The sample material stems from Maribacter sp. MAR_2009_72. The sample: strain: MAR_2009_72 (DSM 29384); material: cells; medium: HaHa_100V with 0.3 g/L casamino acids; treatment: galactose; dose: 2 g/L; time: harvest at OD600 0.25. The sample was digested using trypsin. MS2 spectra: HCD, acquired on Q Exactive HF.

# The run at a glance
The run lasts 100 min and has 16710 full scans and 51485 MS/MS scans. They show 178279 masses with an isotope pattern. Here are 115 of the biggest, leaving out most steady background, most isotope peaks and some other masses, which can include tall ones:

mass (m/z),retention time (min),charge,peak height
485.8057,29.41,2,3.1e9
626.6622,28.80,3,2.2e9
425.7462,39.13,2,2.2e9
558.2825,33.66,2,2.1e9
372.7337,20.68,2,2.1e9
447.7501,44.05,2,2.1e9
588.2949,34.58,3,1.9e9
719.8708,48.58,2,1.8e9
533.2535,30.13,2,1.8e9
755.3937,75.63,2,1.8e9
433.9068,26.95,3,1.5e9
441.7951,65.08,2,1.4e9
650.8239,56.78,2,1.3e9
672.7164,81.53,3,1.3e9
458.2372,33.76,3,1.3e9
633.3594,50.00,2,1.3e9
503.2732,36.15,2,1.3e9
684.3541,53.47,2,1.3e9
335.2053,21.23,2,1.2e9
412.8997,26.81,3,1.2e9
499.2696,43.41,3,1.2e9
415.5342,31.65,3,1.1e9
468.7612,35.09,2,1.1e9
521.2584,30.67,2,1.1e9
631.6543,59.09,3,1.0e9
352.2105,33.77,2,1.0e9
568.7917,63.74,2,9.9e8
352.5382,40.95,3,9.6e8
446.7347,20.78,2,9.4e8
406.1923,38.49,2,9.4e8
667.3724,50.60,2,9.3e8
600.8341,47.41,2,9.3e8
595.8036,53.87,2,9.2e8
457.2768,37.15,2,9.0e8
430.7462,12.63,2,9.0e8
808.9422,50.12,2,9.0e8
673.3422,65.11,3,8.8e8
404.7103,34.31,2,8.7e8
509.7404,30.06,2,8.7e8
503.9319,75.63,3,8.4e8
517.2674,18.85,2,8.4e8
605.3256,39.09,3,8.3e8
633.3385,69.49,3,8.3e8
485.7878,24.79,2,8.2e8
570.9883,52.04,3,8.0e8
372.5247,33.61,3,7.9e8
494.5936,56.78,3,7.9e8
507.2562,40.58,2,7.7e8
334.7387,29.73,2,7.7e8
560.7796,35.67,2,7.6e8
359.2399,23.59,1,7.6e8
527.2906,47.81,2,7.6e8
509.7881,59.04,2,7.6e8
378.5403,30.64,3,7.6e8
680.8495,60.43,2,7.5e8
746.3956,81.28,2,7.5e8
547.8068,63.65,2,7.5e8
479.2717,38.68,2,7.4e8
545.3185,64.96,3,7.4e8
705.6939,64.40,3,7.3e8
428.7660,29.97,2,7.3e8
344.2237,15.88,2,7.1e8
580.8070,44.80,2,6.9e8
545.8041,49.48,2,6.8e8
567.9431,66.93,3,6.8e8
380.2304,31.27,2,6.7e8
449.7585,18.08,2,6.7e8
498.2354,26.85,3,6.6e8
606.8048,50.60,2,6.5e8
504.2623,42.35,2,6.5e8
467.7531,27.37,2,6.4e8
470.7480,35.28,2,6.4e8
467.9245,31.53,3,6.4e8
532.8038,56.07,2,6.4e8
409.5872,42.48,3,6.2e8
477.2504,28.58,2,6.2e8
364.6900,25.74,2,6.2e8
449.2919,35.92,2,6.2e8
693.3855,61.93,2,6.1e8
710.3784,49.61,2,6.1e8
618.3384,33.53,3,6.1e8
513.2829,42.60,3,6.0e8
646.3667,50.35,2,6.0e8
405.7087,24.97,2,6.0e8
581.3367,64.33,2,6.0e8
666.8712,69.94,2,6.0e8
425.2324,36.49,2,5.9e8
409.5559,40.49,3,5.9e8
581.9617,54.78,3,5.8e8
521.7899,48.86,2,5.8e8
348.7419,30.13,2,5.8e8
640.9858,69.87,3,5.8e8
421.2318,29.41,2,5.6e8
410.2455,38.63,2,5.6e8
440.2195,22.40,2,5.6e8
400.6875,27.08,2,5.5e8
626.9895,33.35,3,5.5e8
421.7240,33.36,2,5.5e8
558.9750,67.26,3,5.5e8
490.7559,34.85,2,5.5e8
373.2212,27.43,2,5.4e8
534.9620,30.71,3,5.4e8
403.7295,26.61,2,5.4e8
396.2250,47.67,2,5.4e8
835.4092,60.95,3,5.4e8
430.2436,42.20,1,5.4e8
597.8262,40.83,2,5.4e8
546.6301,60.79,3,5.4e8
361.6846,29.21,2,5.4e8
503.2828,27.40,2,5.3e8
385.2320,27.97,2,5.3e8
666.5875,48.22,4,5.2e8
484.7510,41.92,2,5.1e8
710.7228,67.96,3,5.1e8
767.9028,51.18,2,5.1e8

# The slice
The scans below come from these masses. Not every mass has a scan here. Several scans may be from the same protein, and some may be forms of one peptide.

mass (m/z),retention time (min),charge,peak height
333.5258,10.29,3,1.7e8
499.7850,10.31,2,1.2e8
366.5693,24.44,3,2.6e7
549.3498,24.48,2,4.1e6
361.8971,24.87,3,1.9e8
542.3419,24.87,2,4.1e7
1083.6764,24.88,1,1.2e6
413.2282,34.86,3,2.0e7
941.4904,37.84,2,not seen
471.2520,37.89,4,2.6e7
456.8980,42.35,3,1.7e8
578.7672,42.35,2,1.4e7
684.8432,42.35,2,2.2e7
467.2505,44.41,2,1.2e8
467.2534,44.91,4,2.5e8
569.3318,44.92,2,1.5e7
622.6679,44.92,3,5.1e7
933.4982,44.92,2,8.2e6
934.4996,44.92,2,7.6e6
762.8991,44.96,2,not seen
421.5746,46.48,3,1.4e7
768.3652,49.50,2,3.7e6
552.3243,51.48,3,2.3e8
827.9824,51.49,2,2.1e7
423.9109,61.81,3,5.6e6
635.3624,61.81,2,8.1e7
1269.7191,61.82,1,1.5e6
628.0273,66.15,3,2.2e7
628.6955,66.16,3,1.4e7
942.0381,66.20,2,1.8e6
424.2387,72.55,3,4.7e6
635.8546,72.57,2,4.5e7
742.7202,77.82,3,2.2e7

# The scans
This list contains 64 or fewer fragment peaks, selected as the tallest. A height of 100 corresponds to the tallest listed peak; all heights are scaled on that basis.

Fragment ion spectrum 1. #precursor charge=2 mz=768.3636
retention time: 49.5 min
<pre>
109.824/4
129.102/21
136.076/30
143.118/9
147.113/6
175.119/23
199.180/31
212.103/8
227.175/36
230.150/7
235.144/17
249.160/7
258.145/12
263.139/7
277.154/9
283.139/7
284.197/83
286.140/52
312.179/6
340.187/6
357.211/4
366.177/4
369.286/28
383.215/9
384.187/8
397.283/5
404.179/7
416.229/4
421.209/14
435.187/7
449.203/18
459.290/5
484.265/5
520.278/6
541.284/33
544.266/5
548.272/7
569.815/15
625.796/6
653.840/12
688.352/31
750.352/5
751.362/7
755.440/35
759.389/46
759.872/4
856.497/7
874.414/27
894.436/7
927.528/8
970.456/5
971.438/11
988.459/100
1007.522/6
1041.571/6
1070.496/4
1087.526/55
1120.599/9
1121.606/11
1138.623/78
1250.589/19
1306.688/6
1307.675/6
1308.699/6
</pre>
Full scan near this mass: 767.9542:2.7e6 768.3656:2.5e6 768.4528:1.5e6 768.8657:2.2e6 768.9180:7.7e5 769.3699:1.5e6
ID: GDIYVNDAFGTAHR
Estimated probability: 0.99
From: Phosphoglycerate kinase (pgk, A0A1H4L2Y0, Maribacter dokdonensis)
Interpreted peaks: 136.076 Y immonium, 175.119 y1+, 235.144 internal YV-CO, 249.160 internal IY-CO, 258.145 a3+, 263.139 internal YV, 277.154 internal IY, 286.140 b3+, 312.179 y2+, 383.215 y3+, 421.209 a4+, 449.203 b4+, 484.265 y4+, 520.278 a5+, 541.284 y5+, 544.266 y10++, 548.272 b5+, 625.796 y11++, 688.352 y6+, 759.389 y7+, 874.414 y8+, 970.456 y9-H2O+, 971.438 y9-NH3+, 988.459 y9+, 1070.496 y10-NH3+, 1087.526 y10+, 1250.589 y11+

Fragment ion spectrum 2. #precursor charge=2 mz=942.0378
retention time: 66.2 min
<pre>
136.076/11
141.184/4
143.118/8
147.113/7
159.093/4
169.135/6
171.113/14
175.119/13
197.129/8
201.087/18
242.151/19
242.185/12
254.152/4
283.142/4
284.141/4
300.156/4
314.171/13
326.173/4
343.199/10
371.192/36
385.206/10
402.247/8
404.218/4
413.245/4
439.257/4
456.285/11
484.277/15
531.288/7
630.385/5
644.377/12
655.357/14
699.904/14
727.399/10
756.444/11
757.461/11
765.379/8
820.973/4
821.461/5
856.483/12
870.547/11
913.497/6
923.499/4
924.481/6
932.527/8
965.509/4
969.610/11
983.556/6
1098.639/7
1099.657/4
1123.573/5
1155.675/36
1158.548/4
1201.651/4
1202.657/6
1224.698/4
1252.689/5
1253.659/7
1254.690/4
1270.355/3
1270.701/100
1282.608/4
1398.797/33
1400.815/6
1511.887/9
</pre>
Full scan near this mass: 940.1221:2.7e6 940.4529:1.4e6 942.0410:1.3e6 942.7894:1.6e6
ID: AVAELKN(+0.98)GEVLLLENLR as its M+1 isotope
Estimated probability: 0.90
From: Phosphoglycerate kinase (pgk, A0A1H4L2Y0, Maribacter dokdonensis)
Interpreted peaks: 143.118 a2+, 171.113 b2+, 175.119 y1+, 201.087 internal AE, 242.151 b3+, 242.185 internal LK, 300.156 internal VAE, 314.171 internal AEL, 343.199 a4+, 371.192 b4+, 402.247 y3+, 456.285 a5+, 484.277 b5+, 531.288 y4+, 644.377 y5+, 699.904 y12++, 727.399 b7+, 756.444 y13++, 757.461 y6+, 820.973 y14++, 856.483 y15++, 870.547 y7+, 932.527 precursor-H2O++, 969.610 y8+, 1155.675 y10+, 1252.689 y11-H2O+, 1270.701 y11+, 1398.797 y12+, 1511.887 y13+

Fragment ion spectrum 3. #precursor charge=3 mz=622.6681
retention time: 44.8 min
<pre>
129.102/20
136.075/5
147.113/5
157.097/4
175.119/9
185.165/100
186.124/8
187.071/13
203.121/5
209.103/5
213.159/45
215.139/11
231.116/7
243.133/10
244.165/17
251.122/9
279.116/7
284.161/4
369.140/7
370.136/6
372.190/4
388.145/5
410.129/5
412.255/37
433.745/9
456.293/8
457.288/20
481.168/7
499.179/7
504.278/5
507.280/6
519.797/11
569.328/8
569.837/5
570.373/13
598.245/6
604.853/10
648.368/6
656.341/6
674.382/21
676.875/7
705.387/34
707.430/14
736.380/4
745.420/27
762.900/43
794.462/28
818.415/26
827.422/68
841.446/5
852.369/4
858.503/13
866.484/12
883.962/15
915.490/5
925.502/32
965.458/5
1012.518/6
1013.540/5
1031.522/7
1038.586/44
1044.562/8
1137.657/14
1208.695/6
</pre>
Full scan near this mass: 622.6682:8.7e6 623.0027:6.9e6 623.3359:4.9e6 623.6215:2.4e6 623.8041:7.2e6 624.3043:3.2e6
ID: VLEDGGSAVLMSHLGRPK
Estimated probability: 0.99
From: Phosphoglycerate kinase (pgk, A0A1H4L2Y0, Maribacter dokdonensis)
Interpreted peaks: 129.102 y1-H2O+, 147.113 y1+, 185.165 a2+, 213.159 b2+, 215.139 internal LE-CO, 243.133 internal LE, 244.165 y2+, 457.288 y4+, 519.797 y9++, 569.328 y10++, 570.373 y5+, 604.853 y11++, 648.368 y12++, 676.875 y13++, 705.387 y14++, 707.430 y6+, 762.900 y15++, 794.462 y7+, 818.415 y16-H2O++, 827.422 y16++, 883.962 y17++, 925.502 y8+, 1038.586 y9+, 1137.657 y10+, 1208.695 y11+
Likely interfering peptide: EAGEIAGLTVER, 2+, precursor 622.83. Ions: 175.119 y1+, 504.278 y4+, 674.382 y6+, 745.420 y7+, 858.503 y8+, 1044.562 y10+

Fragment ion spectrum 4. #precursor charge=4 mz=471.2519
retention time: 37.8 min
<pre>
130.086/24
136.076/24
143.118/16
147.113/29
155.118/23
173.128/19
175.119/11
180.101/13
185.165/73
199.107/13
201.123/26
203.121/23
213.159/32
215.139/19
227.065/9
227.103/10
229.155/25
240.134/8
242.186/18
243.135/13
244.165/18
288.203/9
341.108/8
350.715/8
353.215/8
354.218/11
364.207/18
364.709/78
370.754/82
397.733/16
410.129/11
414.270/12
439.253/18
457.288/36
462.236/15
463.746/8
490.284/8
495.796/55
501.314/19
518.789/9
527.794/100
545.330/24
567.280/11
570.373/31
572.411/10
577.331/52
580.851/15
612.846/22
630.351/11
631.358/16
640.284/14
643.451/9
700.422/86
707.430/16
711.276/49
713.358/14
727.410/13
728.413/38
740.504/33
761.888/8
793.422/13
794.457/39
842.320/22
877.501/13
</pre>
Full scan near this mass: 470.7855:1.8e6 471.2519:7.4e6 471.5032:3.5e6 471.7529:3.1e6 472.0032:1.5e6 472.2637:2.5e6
Relative to scan 3, this peptide measures about 16.00 Da heavier. Shared peaks include scan 3's b2+, y1+, y2+, y4+, y5+, y6+ and y7+. Shifted by that mass, divided by the ion's charge: that scan's y9++ to 527.794, y10++ to 577.331, y11++ to 612.846.
ID: VLEDGGSAVLM(+15.99)SHLGRPK
Estimated probability: 0.99
From: Phosphoglycerate kinase (pgk, A0A1H4L2Y0, Maribacter dokdonensis)
Interpreted peaks: 130.086 y1-NH3+, 147.113 y1+, 185.165 a2+, 213.159 b2+, 244.165 y2+, 354.218 y6++, 397.733 y7++, 457.288 y4+, 495.796 y9-CH4SO++, 518.789 y9-H2O++, 527.794 y9++, 545.330 y10-CH4SO++, 570.373 y5+, 577.331 y10++, 580.851 y11-CH4SO++, 612.846 y11++, 640.284 b7-H2O+, 707.430 y6+, 713.358 b14++, 761.888 y15-H2O++, 794.457 y7+, 877.501 y8-CH4SO+
Likely interfering peptide: LVPEGIVGR, 2+, precursor 470.28. Ions: 175.119 y1+, 439.253 b4+, 501.314 y5+, 630.351 y6+, 727.410 y7+

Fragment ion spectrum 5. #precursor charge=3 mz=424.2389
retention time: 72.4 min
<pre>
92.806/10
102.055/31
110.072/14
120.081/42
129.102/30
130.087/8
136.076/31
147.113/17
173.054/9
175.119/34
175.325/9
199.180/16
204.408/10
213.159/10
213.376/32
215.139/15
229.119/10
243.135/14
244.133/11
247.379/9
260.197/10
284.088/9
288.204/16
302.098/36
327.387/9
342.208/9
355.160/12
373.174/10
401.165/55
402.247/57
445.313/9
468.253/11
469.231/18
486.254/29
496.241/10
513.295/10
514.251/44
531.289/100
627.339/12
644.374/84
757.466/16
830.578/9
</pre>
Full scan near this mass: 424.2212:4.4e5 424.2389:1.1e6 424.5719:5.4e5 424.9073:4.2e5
ID: N(+0.98)GEVLLLENLR
Estimated probability: 0.98
From: Phosphoglycerate kinase (pgk, A0A1H4L2Y0, Maribacter dokdonensis)
Interpreted peaks: 102.055 E immonium, 173.054 b2+, 175.119 y1+, 213.159 internal VL, 215.139 internal LE-CO, 229.119 internal EV, 243.135 internal LE, 284.088 b3-H2O+, 288.204 y2+, 302.098 b3+, 373.174 a4+, 401.165 b4+, 402.247 y3+, 486.254 a5+, 496.241 b5-H2O+, 514.251 b5+, 531.289 y4+, 627.339 b6+, 644.374 y5+, 757.466 y6+

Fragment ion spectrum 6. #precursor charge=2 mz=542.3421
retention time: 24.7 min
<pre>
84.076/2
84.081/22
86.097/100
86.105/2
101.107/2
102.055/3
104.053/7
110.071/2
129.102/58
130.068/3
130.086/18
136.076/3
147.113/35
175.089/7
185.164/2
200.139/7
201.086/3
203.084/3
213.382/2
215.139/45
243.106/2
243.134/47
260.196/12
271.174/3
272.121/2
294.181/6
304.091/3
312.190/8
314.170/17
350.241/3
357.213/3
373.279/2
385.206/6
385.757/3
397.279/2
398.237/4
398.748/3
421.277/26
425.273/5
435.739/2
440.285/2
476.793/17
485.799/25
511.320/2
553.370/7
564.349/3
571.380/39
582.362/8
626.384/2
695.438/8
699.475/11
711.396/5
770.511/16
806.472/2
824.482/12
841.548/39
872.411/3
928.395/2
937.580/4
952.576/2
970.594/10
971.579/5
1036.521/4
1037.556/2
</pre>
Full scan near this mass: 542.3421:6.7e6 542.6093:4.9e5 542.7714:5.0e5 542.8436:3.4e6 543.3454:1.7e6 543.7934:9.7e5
ID: IEAAKPTIIK
Estimated probability: 0.99
From: Phosphoglycerate kinase (pgk, A0A1H4L2Y0, Maribacter dokdonensis)
Interpreted peaks: 84.081 K-NH3 immonium, 86.097 L/I immonium, 101.107 K immonium, 102.055 E immonium, 129.102 y1-H2O+, 130.086 y1-NH3+, 147.113 y1+, 200.139 internal AK, 201.086 internal EA, 215.139 a2+, 243.134 b2+, 260.196 y2+, 271.174 internal AAK, 272.121 internal EAA, 294.181 internal PTI-H2O, 312.190 internal PTI, 314.170 b3+, 350.241 y6++, 357.213 a4+, 373.279 y3+, 385.206 b4+, 385.757 y7++, 398.237 internal AKPT, 421.277 y8++, 425.273 internal PTII, 440.285 internal KPTI, 476.793 y9-H2O++, 485.799 y9++, 553.370 y5-H2O+, 571.380 y5+, 699.475 y6+, 711.396 b7+, 770.511 y7+, 806.472 b8-H2O+, 824.482 b8+, 841.548 y8+, 952.576 y9-H2O+, 970.594 y9+

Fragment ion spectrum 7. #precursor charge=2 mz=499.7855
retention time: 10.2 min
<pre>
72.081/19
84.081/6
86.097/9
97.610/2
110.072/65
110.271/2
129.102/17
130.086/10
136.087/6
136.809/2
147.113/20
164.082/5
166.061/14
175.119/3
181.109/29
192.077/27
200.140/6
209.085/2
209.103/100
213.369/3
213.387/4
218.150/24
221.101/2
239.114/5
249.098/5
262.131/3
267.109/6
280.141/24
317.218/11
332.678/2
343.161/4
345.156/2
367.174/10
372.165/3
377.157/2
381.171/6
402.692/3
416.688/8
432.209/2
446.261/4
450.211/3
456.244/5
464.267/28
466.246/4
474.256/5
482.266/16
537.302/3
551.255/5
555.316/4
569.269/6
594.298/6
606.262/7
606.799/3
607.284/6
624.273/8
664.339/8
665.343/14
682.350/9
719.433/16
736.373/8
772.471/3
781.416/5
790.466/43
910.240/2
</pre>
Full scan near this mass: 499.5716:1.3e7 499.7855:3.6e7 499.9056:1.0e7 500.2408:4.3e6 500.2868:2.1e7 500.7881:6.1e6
ID: AHASTTIVAK
Estimated probability: 0.99
From: Phosphoglycerate kinase (pgk, A0A1H4L2Y0, Maribacter dokdonensis)
Interpreted peaks: 72.081 V immonium, 84.081 K-NH3 immonium, 86.097 L/I immonium, 110.072 H immonium, 129.102 y1-H2O+, 130.086 y1-NH3+, 147.113 y1+, 181.109 a2+, 200.140 y2-H2O+, 209.103 b2+, 218.150 y2+, 262.131 b3-H2O+, 280.141 b3+, 317.218 y3+, 332.678 b7-H2O++, 367.174 b4+, 450.211 b5-H2O+, 464.267 y9++, 551.255 b6-H2O+, 569.269 b6+, 664.339 b7-H2O+, 682.350 b7+, 719.433 y7+, 781.416 b8+, 790.466 y8+

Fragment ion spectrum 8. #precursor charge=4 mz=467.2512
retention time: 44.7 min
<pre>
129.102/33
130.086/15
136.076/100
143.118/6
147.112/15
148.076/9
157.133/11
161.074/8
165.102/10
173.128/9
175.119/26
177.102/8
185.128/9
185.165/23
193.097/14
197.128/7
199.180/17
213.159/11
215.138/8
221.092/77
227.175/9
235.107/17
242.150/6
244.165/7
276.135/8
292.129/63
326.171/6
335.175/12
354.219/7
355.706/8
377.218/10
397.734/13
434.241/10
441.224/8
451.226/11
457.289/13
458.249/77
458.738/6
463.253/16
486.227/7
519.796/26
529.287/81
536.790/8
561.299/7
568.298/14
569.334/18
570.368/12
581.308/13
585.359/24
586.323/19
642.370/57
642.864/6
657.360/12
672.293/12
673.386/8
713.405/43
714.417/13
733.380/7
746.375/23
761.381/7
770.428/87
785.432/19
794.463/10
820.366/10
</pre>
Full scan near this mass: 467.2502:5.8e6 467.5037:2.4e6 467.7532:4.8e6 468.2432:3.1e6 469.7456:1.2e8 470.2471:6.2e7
The same neutral mass as scan 3, at another charge and at about the same time. Shared peaks include scan 3's b2+, y1+, y2+, y4+, y5+, y7+, y9++ and y10++.
ID: VLEDGGSAVLMSHLGRPK
Estimated probability: 0.90
From: Phosphoglycerate kinase (pgk, A0A1H4L2Y0, Maribacter dokdonensis)
Interpreted peaks: 129.102 y1-H2O+, 130.086 y1-NH3+, 147.112 y1+, 185.165 a2+, 213.159 b2+, 244.165 y2+, 354.219 y6++, 397.734 y7++, 457.289 y4+, 463.253 y8++, 519.796 y9++, 569.334 y10++, 570.368 y5+, 794.463 y7+
Likely interfering peptide: YGALAPWR, 2+, precursor 467.25. Ions: 175.119 y1+, 221.092 b2+, 292.129 b3+, 458.249 y3+, 529.287 y4+, 642.370 y5+, 713.405 y6+, 770.428 y7+

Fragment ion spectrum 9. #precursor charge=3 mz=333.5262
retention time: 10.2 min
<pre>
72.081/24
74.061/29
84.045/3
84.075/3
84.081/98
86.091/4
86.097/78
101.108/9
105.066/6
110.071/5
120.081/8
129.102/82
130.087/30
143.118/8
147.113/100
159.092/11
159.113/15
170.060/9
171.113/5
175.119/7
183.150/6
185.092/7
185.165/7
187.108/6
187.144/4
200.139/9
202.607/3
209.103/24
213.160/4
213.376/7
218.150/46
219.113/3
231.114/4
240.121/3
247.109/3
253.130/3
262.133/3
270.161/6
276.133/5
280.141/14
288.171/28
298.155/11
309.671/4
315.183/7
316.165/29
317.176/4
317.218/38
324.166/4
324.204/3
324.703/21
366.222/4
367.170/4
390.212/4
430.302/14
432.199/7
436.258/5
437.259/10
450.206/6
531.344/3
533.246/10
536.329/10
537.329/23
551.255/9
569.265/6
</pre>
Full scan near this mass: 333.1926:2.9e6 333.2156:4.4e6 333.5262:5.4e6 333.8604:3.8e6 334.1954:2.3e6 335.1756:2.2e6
The same neutral mass as scan 7, in a different charge state and at about the same time. The peaks in common include scan 7's b2+, b3+, b4+, b6+, y1+, y2+ and y3+.
ID: AHASTTIVAK
Estimated probability: 0.99
From: Phosphoglycerate kinase (pgk, A0A1H4L2Y0, Maribacter dokdonensis)
Interpreted peaks: 72.081 V immonium, 74.061 y1++, 84.081 K-NH3 immonium, 86.097 L/I immonium, 101.108 K immonium, 110.071 H immonium, 129.102 y1-H2O+, 130.087 y1-NH3+, 143.118 internal VA-CO, 147.113 y1+, 159.113 y3++, 171.113 internal VA, 185.165 internal IV-CO, 200.139 y2-H2O+, 209.103 b2+, 213.160 internal IV, 218.150 y2+, 262.133 b3-H2O+, 276.133 b6-H2O++, 280.141 b3+, 317.218 y3+, 367.170 b4+, 430.302 y4+, 450.206 b5-H2O+, 531.344 y5+, 551.255 b6-H2O+, 569.265 b6+

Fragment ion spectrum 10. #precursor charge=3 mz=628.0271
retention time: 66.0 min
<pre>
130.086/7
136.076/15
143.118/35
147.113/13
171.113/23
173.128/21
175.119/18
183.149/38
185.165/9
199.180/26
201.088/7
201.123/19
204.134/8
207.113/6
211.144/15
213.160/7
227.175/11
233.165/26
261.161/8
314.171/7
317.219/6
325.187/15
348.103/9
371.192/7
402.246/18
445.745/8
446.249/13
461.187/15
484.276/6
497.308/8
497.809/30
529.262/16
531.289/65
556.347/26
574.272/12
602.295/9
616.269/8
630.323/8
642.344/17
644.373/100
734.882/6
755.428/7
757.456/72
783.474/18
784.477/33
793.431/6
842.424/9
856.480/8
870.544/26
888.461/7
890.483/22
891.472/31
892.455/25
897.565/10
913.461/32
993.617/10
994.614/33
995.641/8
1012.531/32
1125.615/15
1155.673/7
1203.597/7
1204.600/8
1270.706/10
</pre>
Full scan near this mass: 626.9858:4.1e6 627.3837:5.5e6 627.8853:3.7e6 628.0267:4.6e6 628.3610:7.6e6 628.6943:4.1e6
Against scan 5, this peptide measures about 611.36 Da heavier. Recurring here: that scan's y1+, y3+, y4+, y5+ and y6+. Shifted by that mass: that scan's b3+ to 913.461 (b9+ here), b4+ to 1012.531 (b10+ here), b5+ to 1125.615 (b11+ here).
ID: AVAELKN(+0.98)GEVLLLENLR
Estimated probability: 0.98
From: Phosphoglycerate kinase (pgk, A0A1H4L2Y0, Maribacter dokdonensis)
Interpreted peaks: 143.118 a2+, 171.113 b2+, 175.119 y1+, 185.165 internal VL-CO, 199.180 internal LL-CO, 201.088 internal AE, 213.160 internal VL, 227.175 internal LL, 314.171 internal AEL, 371.192 b4+, 402.246 y3+, 484.276 b5+, 531.289 y4+, 644.373 y5+, 757.456 y6+, 856.480 y15++, 870.544 y7+, 913.461 b9+, 1012.531 b10+, 1125.615 b11+, 1155.673 y10+, 1270.706 y11+

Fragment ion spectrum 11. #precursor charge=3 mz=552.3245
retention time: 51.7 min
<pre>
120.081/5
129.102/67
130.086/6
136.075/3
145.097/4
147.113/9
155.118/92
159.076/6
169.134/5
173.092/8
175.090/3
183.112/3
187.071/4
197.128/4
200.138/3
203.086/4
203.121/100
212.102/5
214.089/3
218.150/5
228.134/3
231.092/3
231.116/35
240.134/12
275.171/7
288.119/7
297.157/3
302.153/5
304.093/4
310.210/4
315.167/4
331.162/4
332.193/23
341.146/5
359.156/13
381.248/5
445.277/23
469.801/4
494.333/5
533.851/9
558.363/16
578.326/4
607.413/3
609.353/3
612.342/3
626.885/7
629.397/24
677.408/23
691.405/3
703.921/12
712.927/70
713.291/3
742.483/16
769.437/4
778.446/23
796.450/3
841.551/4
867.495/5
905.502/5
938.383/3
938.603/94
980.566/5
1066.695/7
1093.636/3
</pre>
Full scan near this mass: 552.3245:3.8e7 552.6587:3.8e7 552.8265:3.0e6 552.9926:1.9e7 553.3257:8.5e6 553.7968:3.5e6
ID: VMATGEKPVLAILGGAK
Estimated probability: 0.99
From: Phosphoglycerate kinase (pgk, A0A1H4L2Y0, Maribacter dokdonensis)
Interpreted peaks: 129.102 y1-H2O+, 130.086 y1-NH3+, 145.097 internal AT-CO, 147.113 y1+, 159.076 internal TG, 169.134 internal PV-CO, 173.092 internal AT, 175.090 internal MA-CO, 187.071 internal GE, 197.128 internal PV, 200.138 y2-H2O+, 203.086 internal MA, 203.121 a2+, 218.150 y2+, 228.134 internal LGG, 231.116 b2+, 275.171 y3+, 288.119 internal TGE, 302.153 b3+, 310.210 internal PVL, 315.167 y4-NH3+, 332.193 y4+, 359.156 internal ATGE, 381.248 internal PVLA, 445.277 y5+, 469.801 y10++, 494.333 internal PVLAI, 533.851 y11++, 558.363 y6+, 607.413 internal PVLAIL, 626.885 y13++, 629.397 y7+, 677.408 y14++, 703.921 y15-H2O++, 712.927 y15++, 742.483 y8+, 769.437 y16-H2O++, 778.446 y16++, 841.551 y9+, 938.603 y10+, 1066.695 y11+

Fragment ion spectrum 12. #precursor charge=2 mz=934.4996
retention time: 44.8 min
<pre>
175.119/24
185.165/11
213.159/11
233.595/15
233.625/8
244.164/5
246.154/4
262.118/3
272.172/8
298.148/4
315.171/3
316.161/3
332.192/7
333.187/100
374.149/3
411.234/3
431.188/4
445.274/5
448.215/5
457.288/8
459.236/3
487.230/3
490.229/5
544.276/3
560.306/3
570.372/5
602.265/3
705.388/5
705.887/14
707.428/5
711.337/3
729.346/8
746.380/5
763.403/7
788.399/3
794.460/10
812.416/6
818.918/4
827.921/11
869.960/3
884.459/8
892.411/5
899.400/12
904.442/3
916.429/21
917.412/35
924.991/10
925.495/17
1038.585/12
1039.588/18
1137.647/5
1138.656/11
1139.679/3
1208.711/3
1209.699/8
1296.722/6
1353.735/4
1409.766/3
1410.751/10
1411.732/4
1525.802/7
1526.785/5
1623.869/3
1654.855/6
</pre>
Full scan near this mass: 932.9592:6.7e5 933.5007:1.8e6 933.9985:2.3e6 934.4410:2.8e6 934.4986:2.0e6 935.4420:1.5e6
ID: VLEDGGSAVLMSHLGRPK as its M+2 isotope
Estimated probability: 0.99
From: Phosphoglycerate kinase (pgk, A0A1H4L2Y0, Maribacter dokdonensis)
Interpreted peaks: 185.165 a2+, 213.159 b2+, 244.164 y2+, 457.288 y4+, 570.372 y5+, 705.388 y14++, 705.887 y14++ isotope, 707.428 y6+, 711.337 b8-H2O+, 729.346 b8+, 794.460 y7+, 818.918 y16-NH3++, 924.991 precursor-NH3++, 925.495 y8+, 1038.585 y9+, 1039.588 y9+ isotope, 1137.647 y10+, 1138.656 y10+ isotope, 1409.766 y14+

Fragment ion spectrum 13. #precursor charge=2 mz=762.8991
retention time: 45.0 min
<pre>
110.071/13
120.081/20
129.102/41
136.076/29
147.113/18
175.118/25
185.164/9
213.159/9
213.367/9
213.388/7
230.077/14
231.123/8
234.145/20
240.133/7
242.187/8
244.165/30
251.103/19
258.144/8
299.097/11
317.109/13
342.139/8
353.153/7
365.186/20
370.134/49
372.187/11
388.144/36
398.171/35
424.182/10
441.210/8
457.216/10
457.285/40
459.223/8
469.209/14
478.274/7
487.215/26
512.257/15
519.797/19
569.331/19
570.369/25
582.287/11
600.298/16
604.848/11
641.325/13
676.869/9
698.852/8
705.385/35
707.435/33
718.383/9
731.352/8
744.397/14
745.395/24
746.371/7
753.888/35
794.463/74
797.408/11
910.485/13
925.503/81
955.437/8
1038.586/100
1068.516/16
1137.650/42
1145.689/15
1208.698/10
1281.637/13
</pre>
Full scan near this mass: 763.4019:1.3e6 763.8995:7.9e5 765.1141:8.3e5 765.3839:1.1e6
Relative to scan 8, the neutral mass is about 341.19 Da lighter. Shared peaks include scan 8's y1+, y2+, y4+, y5+, y7+, y9++ and y10++.
ID: DGGSAVLMSHLGRPK
Estimated probability: 0.99
From: Phosphoglycerate kinase (pgk, A0A1H4L2Y0, Maribacter dokdonensis)
Interpreted peaks: 110.071 H immonium, 129.102 y1-H2O+, 147.113 y1+, 185.164 internal VL-CO, 213.159 internal VL, 230.077 b3+, 240.133 internal SAV-H2O, 244.165 y2+, 258.144 internal SAV, 299.097 b4-H2O+, 317.109 b4+, 370.134 b5-H2O+, 388.144 b5+, 457.285 y4+, 459.223 a6+, 469.209 b6-H2O+, 487.215 b6+, 519.797 y9++, 569.331 y10++, 570.369 y5+, 582.287 b7-H2O+, 600.298 b7+, 604.848 y11++, 641.325 b13++, 676.869 y13++, 705.385 y14++, 707.435 y6+, 731.352 b8+, 753.888 precursor-H2O++, 794.463 y7+, 925.503 y8+, 955.437 b10+, 1038.586 y9+, 1068.516 b11+, 1137.650 y10+, 1208.698 y11+, 1281.637 b13+

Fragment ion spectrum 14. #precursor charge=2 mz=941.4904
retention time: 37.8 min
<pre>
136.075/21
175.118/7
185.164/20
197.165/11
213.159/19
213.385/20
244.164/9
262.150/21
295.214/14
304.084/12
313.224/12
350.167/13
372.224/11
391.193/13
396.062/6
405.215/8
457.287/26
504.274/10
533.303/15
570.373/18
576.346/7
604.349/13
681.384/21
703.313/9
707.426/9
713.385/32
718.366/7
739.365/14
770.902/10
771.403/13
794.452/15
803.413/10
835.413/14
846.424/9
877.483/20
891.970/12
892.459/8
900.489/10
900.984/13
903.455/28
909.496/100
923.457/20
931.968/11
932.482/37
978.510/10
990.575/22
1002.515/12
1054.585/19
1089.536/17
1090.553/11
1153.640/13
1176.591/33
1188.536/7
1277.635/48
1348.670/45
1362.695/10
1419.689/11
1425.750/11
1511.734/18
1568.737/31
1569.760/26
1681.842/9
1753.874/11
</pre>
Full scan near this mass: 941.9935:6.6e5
Same neutral mass as scan 4, in a different charge state and at about the same time. Shared peaks include scan 4's b2+, y2+, y4+, y5+, y6+ and y7+.
ID: VLEDGGSAVLM(+15.99)SHLGRPK
Estimated probability: 0.90
From: Phosphoglycerate kinase (pgk, A0A1H4L2Y0, Maribacter dokdonensis)
Interpreted peaks: 185.164 a2+, 213.159 b2+, 244.164 y2+, 457.287 y4+, 570.373 y5+, 681.384 y14-CH4SO++, 707.426 y6+, 713.385 y14++, 770.902 y15++, 771.403 y15++ isotope, 794.452 y7+, 803.413 y16-CH4SO++, 835.413 y16++, 891.970 y17++, 909.496 precursor-CH4SO++, 932.482 precursor-H2O++, 990.575 y9-CH4SO+, 1054.585 y9+, 1153.640 y10+, 1425.750 y14+

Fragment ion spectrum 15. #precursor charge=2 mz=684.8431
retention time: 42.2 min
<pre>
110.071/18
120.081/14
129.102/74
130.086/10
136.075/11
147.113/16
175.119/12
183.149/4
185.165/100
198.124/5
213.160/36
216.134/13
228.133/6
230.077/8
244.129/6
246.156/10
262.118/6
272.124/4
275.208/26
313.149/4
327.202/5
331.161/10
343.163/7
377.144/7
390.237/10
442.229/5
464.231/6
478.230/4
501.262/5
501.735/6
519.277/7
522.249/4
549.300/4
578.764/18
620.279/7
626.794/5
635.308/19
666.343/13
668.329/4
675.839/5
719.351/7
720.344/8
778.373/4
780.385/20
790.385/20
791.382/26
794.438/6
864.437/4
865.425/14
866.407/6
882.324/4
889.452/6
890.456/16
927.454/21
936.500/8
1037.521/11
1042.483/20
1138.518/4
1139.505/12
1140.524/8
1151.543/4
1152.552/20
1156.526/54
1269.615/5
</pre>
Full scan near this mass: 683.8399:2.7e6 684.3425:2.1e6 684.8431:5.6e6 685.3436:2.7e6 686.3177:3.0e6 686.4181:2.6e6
ID: VLNDFNFEDKK
Estimated probability: 0.99
From: Phosphoglycerate kinase (pgk, A0A1H4L2Y0, Maribacter dokdonensis)
Interpreted peaks: 120.081 F immonium, 129.102 y1-H2O+, 130.086 y1-NH3+, 147.113 y1+, 185.165 a2+, 213.160 b2+, 216.134 internal DK-CO, 228.133 internal LN, 230.077 internal ND, 244.129 internal DK, 262.118 internal FN, 275.208 y2+, 327.202 b3+, 343.163 internal LND, 377.144 internal NDF, 390.237 y3+, 442.229 b4+, 464.231 y7++, 501.262 y4-H2O+, 519.277 y4+, 578.764 y9++, 626.794 y10-NH3++, 635.308 y10++, 666.343 y5+, 675.839 precursor-H2O++, 780.385 y6+, 927.454 y7+, 1042.483 y8+, 1138.518 y9-H2O+, 1139.505 y9-NH3+, 1156.526 y9+, 1269.615 y10+

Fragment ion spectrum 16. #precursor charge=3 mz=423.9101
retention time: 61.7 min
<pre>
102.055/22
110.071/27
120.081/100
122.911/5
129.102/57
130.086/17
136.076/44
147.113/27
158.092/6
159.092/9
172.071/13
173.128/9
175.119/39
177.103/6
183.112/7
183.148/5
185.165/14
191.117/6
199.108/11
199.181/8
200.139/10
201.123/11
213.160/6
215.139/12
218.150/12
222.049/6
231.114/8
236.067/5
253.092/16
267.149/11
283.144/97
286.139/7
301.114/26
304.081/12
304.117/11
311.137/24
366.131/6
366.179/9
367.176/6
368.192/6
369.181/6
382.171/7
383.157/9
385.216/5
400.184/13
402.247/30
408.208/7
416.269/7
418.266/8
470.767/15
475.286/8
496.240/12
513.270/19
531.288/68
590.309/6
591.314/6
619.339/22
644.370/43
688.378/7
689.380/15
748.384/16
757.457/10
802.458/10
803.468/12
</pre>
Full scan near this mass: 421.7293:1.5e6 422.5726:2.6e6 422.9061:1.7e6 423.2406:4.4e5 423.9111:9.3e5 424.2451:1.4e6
Compared with scan 5, this peptide measures about 0.99 Da lighter. Shared peaks include scan 5's y1+, y3+, y4+, y5+ and y6+. Shifted by that mass: scan 5's b2+ to 172.071, b3+ to 301.114, b4+ to 400.184, b5+ to 513.270.
ID: NGEVLLLENLR
Estimated probability: 0.99
From: Phosphoglycerate kinase (pgk, A0A1H4L2Y0, Maribacter dokdonensis)
Interpreted peaks: 102.055 E immonium, 158.092 y1-NH3+, 172.071 b2+, 175.119 y1+, 286.139 internal GEV, 301.114 b3+, 382.171 b4-H2O+, 383.157 b4-NH3+, 385.216 y3-NH3+, 400.184 b4+, 402.247 y3+, 496.240 b5-NH3+, 513.270 b5+, 531.288 y4+, 644.370 y5+, 757.457 y6+

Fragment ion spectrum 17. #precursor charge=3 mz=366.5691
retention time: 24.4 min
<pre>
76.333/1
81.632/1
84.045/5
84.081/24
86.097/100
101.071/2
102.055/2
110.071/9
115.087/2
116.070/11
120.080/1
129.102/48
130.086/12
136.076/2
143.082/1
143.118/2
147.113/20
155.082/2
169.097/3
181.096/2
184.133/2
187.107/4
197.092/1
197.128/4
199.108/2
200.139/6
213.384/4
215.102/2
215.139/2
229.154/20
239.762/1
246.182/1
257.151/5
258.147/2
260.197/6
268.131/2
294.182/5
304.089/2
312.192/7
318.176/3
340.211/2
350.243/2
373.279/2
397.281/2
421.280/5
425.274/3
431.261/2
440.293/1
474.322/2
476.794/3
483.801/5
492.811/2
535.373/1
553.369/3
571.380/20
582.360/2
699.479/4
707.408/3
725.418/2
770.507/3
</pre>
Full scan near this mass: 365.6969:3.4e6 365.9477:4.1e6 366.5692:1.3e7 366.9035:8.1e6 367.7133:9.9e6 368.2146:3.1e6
Compared with scan 6, this peptide measures about 14.02 Da heavier. Recurring here: that scan's y1+, y2+, y3+, y5+, y6+, y6++, y7+ and y8++. Moved by the same mass, divided by the ion's charge: scan 6's b2+ to 257.151, b7+ to 725.418, y9++ to 492.811.
ID: IE(+14.02)AAKPTIIK
Estimated probability: 0.90
From: Phosphoglycerate kinase (pgk, A0A1H4L2Y0, Maribacter dokdonensis)
Interpreted peaks: 84.081 K-NH3 immonium, 86.097 L/I immonium, 115.087 internal AA-CO, 129.102 y1-H2O+, 130.086 y1-NH3+, 143.082 internal AA, 147.113 y1+, 181.096 internal PT-H2O, 187.107 internal E(+14.02)A-CO, 197.092 internal E(+14.02)A-H2O, 197.128 internal TI-H2O, 199.108 internal PT, 200.139 internal AK, 215.102 internal E(+14.02)A, 215.139 internal TI, 229.154 a2+, 257.151 b2+, 260.197 y2+, 294.182 internal PTI-H2O, 312.192 internal PTI, 350.243 y6++, 373.279 y3+, 421.280 y8++, 425.274 internal PTII, 474.322 y4+, 483.801 y9-H2O++, 492.811 y9++, 553.369 y5-H2O+, 571.380 y5+, 699.479 y6+, 707.408 b7-H2O+, 725.418 b7+, 770.507 y7+

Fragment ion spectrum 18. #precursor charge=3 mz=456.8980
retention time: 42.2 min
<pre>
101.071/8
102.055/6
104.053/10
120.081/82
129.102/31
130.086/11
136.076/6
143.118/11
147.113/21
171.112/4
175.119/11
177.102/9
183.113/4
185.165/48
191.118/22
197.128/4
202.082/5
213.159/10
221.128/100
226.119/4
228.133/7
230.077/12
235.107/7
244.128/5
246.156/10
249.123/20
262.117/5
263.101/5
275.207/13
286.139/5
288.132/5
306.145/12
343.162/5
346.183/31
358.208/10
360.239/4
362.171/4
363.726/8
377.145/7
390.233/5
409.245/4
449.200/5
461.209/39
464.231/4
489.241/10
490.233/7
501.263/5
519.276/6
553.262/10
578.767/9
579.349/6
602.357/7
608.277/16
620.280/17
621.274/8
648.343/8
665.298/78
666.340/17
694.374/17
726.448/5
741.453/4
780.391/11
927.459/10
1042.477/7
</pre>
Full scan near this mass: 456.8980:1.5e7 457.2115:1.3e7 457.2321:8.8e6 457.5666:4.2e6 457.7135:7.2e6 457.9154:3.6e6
Same neutral mass as scan 15, in a different charge state and at about the same time. Recurring here: that scan's y3+, y4+, y5+, y6+, y7+, y7++, y8+ and y9++.
ID: VLNDFNFEDKK
Estimated probability: 0.99
From: Phosphoglycerate kinase (pgk, A0A1H4L2Y0, Maribacter dokdonensis)
Interpreted peaks: 102.055 E immonium, 120.081 F immonium, 129.102 y1-H2O+, 130.086 y1-NH3+, 147.113 y1+, 185.165 a2+, 213.159 b2+, 275.207 y2+, 343.162 internal LND, 377.145 internal NDF, 390.233 y3+, 464.231 y7++, 501.263 y4-H2O+, 519.276 y4+, 578.767 y9++, 666.340 y5+, 780.391 y6+, 927.459 y7+, 1042.477 y8+

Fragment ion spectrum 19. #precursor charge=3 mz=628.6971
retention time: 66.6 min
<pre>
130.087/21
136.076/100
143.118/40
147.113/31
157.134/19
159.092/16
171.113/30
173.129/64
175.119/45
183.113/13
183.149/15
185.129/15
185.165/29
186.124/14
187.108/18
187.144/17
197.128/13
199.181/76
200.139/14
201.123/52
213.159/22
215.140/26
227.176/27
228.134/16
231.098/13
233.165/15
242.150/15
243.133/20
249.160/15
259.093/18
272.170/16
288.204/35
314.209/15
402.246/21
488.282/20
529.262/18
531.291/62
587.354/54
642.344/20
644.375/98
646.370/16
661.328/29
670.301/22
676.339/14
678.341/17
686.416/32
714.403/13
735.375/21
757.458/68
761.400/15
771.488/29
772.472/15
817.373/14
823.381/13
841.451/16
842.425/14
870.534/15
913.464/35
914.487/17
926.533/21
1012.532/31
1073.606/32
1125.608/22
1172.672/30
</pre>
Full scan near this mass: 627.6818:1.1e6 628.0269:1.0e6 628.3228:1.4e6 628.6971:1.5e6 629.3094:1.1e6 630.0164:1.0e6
ID: AVAELKN(+0.98)GEVLLLENLR as its M+2 isotope
Estimated probability: 0.90
From: Phosphoglycerate kinase (pgk, A0A1H4L2Y0, Maribacter dokdonensis)
Interpreted peaks: 143.118 a2+, 171.113 b2+, 175.119 y1+, 242.150 b3+, 288.204 y2+, 402.246 y3+, 531.291 y4+, 644.375 y5+, 757.458 y6+, 870.534 y7+, 913.464 b9+, 1012.532 b10+, 1125.608 b11+

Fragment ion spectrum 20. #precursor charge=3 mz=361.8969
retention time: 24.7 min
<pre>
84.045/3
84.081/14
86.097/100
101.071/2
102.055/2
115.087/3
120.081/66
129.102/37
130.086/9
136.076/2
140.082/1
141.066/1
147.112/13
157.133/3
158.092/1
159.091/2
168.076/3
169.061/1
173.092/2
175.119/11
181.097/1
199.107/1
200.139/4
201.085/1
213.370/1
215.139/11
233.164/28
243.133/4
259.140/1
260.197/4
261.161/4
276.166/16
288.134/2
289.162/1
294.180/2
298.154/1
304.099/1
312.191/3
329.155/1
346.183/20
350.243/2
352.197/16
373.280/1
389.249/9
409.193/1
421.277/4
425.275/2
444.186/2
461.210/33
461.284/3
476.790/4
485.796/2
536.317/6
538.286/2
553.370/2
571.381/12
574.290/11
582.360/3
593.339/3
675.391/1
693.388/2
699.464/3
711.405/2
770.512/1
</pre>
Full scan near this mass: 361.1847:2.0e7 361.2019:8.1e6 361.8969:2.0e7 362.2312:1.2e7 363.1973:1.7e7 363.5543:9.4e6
The same neutral mass as scan 6, at another charge and at about the same time. The peaks in common include that scan's y2+, y3+, y5+, y6+, y6++, y7+, y8++ and y9++.
ID: IEAAKPTIIK
Estimated probability: 0.99
From: Phosphoglycerate kinase (pgk, A0A1H4L2Y0, Maribacter dokdonensis)
Interpreted peaks: 84.045 E-H2O immonium, 84.081 K-NH3 immonium, 86.097 L/I immonium, 102.055 E immonium, 129.102 y1-H2O+, 130.086 y1-NH3+, 147.112 y1+, 215.139 a2+, 243.133 b2+, 260.197 y2+, 294.180 internal PTI-H2O, 312.191 internal PTI, 350.243 y6++, 373.280 y3+, 421.277 y8++, 425.275 internal PTII, 476.790 y9-H2O++, 485.796 y9++, 553.370 y5-H2O+, 571.381 y5+, 693.388 b7-H2O+, 699.464 y6+, 711.405 b7+, 770.512 y7+

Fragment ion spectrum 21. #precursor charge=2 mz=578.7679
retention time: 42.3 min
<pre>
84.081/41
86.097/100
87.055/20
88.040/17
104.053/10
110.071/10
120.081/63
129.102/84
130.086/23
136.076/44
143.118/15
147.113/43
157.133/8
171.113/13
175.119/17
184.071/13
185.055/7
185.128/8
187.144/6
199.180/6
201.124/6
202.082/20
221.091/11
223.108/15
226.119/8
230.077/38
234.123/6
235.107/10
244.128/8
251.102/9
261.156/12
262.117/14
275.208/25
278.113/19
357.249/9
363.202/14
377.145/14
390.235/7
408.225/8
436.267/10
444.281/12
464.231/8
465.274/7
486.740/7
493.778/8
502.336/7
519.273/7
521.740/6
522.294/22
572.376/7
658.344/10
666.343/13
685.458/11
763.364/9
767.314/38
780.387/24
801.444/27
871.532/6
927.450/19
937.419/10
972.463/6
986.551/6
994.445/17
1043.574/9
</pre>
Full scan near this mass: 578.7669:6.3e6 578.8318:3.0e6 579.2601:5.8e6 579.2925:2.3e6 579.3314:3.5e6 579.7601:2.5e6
Against scan 15, this peptide measures about 212.15 Da lighter. The two peak together, so the shorter may have broken off the longer in the ion source. Recurring here: that scan's y1+, y2+, y3+, y4+, y5+, y6+, y7+ and y7++. Shifted by that mass: that scan's b4+ to 230.077 (b2+ here).
ID: NDFNFEDKK
Estimated probability: 0.99
From: Phosphoglycerate kinase (pgk, A0A1H4L2Y0, Maribacter dokdonensis)
Interpreted peaks: 84.081 K-NH3 immonium, 87.055 a1+, 88.040 D immonium, 120.081 F immonium, 129.102 y1-H2O+, 130.086 y1-NH3+, 147.113 y1+, 202.082 a2+, 230.077 b2+, 275.208 y2+, 377.145 b3+, 390.235 y3+, 464.231 y7++, 519.273 y4+, 521.740 y8++, 666.343 y5+, 763.364 y6-NH3+, 780.387 y6+, 927.450 y7+

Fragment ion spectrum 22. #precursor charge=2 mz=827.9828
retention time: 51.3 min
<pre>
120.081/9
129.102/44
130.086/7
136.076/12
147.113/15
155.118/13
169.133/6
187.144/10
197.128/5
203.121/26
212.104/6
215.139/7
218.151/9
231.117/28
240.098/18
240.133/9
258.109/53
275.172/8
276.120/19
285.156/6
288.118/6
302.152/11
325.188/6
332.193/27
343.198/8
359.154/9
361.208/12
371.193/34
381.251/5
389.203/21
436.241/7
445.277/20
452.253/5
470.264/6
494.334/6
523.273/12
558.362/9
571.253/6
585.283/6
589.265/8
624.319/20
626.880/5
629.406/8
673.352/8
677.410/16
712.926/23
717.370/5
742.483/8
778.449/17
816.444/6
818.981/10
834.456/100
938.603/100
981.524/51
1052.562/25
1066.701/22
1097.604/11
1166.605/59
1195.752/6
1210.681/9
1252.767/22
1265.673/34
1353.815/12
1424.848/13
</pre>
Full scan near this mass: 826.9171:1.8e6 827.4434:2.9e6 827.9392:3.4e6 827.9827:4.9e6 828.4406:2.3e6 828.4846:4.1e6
Same neutral mass as scan 11, in a different charge state and at about the same time. Shared peaks include scan 11's y7+, y8+, y10+, y11+, y13++, y14++, y15++ and y16++.
ID: VMATGEKPVLAILGGAK
Estimated probability: 0.99
From: Phosphoglycerate kinase (pgk, A0A1H4L2Y0, Maribacter dokdonensis)
Interpreted peaks: 129.102 y1-H2O+, 130.086 y1-NH3+, 147.113 y1+, 169.133 internal PV-CO, 197.128 internal PV, 203.121 a2+, 218.151 y2+, 231.117 b2+, 275.172 y3+, 288.118 internal TGE, 302.152 b3+, 332.193 y4+, 359.154 internal ATGE, 381.251 internal PVLA, 445.277 y5+, 494.334 internal PVLAI, 558.362 y6+, 571.253 b6-H2O+, 589.265 b6+, 626.880 y13++, 629.406 y7+, 677.410 y14++, 712.926 y15++, 742.483 y8+, 778.449 y16++, 818.981 precursor-H2O++, 938.603 y10+, 1066.701 y11+, 1097.604 b11+, 1195.752 y12+, 1210.681 b12+, 1252.767 y13+, 1353.815 y14+, 1424.848 y15+

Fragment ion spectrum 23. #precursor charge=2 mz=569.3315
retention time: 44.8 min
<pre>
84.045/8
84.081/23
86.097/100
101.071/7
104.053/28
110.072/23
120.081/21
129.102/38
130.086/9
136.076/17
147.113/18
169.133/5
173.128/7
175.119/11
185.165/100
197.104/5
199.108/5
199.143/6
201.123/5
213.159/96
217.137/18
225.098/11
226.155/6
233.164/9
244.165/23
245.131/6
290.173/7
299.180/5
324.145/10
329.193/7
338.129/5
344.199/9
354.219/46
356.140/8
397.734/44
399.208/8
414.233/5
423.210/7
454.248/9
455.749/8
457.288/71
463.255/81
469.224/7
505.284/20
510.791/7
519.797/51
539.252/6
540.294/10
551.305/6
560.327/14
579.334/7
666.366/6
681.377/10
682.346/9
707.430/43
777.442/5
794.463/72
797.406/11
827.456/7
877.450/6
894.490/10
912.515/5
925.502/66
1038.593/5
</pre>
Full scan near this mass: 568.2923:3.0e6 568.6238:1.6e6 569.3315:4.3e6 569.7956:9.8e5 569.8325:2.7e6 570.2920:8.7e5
Relative to scan 13, the neutral mass is about 387.14 Da lighter. Shared peaks include that scan's y1+, y2+, y4+, y6+, y7+, y8+, y9+ and y9++. Moved by the same mass: that scan's b7+ to 213.159 (b2+ here), b11+ to 681.377 (b6+ here), b13+ to 894.490 (b8+ here).
ID: VLMSHLGRPK
Estimated probability: 0.99
From: Phosphoglycerate kinase (pgk, A0A1H4L2Y0, Maribacter dokdonensis)
Interpreted peaks: 84.081 K-NH3 immonium, 86.097 L/I immonium, 104.053 M immonium, 110.072 H immonium, 129.102 y1-H2O+, 130.086 y1-NH3+, 147.113 y1+, 185.165 a2+, 197.104 internal SH-CO, 213.159 b2+, 217.137 internal LM-CO, 225.098 internal SH, 226.155 y2-H2O+, 244.165 y2+, 245.131 internal LM, 338.129 internal MSH-H2O, 344.199 b3+, 354.219 y6++, 356.140 internal MSH, 397.734 y7++, 454.248 y8-H2O++, 457.288 y4+, 463.255 y8++, 469.224 internal LMSH, 510.791 y9-H2O++, 519.797 y9++, 560.327 precursor-H2O++, 681.377 b6+, 707.430 y6+, 777.442 y7-NH3+, 794.463 y7+, 894.490 b8+, 925.502 y8+, 1038.593 y9+

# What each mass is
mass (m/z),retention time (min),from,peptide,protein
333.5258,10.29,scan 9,AHASTTIVAK,pgk
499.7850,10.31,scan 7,AHASTTIVAK,pgk
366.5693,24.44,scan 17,IE(+14.02)AAKPTIIK,pgk
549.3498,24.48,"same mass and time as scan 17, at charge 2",IE(+14.02)AAKPTIIK,pgk
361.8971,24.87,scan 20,IEAAKPTIIK,pgk
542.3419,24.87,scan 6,IEAAKPTIIK,pgk
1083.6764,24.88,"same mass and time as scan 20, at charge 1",IEAAKPTIIK,pgk
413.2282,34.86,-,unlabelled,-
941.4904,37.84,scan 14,VLEDGGSAVLM(+15.99)SHLGRPK,pgk
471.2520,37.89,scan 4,VLEDGGSAVLM(+15.99)SHLGRPK,pgk
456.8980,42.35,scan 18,VLNDFNFEDKK,pgk
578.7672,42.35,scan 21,NDFNFEDKK,pgk
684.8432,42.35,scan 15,VLNDFNFEDKK,pgk
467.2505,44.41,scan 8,VLEDGGSAVLMSHLGRPK,pgk
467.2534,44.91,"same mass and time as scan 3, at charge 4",VLEDGGSAVLMSHLGRPK,pgk
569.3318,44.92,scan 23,VLMSHLGRPK,pgk
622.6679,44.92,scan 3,VLEDGGSAVLMSHLGRPK,pgk
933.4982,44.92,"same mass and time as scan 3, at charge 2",VLEDGGSAVLMSHLGRPK,pgk
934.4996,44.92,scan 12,VLEDGGSAVLMSHLGRPK as its M+2 isotope,pgk
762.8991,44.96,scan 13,DGGSAVLMSHLGRPK,pgk
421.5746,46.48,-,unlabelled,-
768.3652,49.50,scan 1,GDIYVNDAFGTAHR,pgk
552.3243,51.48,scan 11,VMATGEKPVLAILGGAK,pgk
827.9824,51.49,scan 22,VMATGEKPVLAILGGAK,pgk
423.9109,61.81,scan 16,NGEVLLLENLR,pgk
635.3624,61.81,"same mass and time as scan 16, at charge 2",NGEVLLLENLR,pgk
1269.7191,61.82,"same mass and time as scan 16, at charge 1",NGEVLLLENLR,pgk
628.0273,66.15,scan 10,AVAELKN(+0.98)GEVLLLENLR,pgk
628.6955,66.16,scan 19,AVAELKN(+0.98)GEVLLLENLR as its M+2 isotope,pgk
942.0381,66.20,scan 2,AVAELKN(+0.98)GEVLLLENLR as its M+1 isotope,pgk
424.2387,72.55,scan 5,N(+0.98)GEVLLLENLR,pgk
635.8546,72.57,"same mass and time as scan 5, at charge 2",N(+0.98)GEVLLLENLR,pgk
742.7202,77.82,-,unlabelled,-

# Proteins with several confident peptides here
- Scans 1, 2, 3, 4, 5, 6, 7, 8, 9, 10, 11, 12, 13, 14, 15, 16, 17, 18, 19, 20, 21, 22 and 23: 11 peptides of Phosphoglycerate kinase (pgk, A0A1H4L2Y0, Maribacter dokdonensis). These scans cover residues 3-13, 36-63, 101-117, 137-160 and 182-198 of its 396 residues.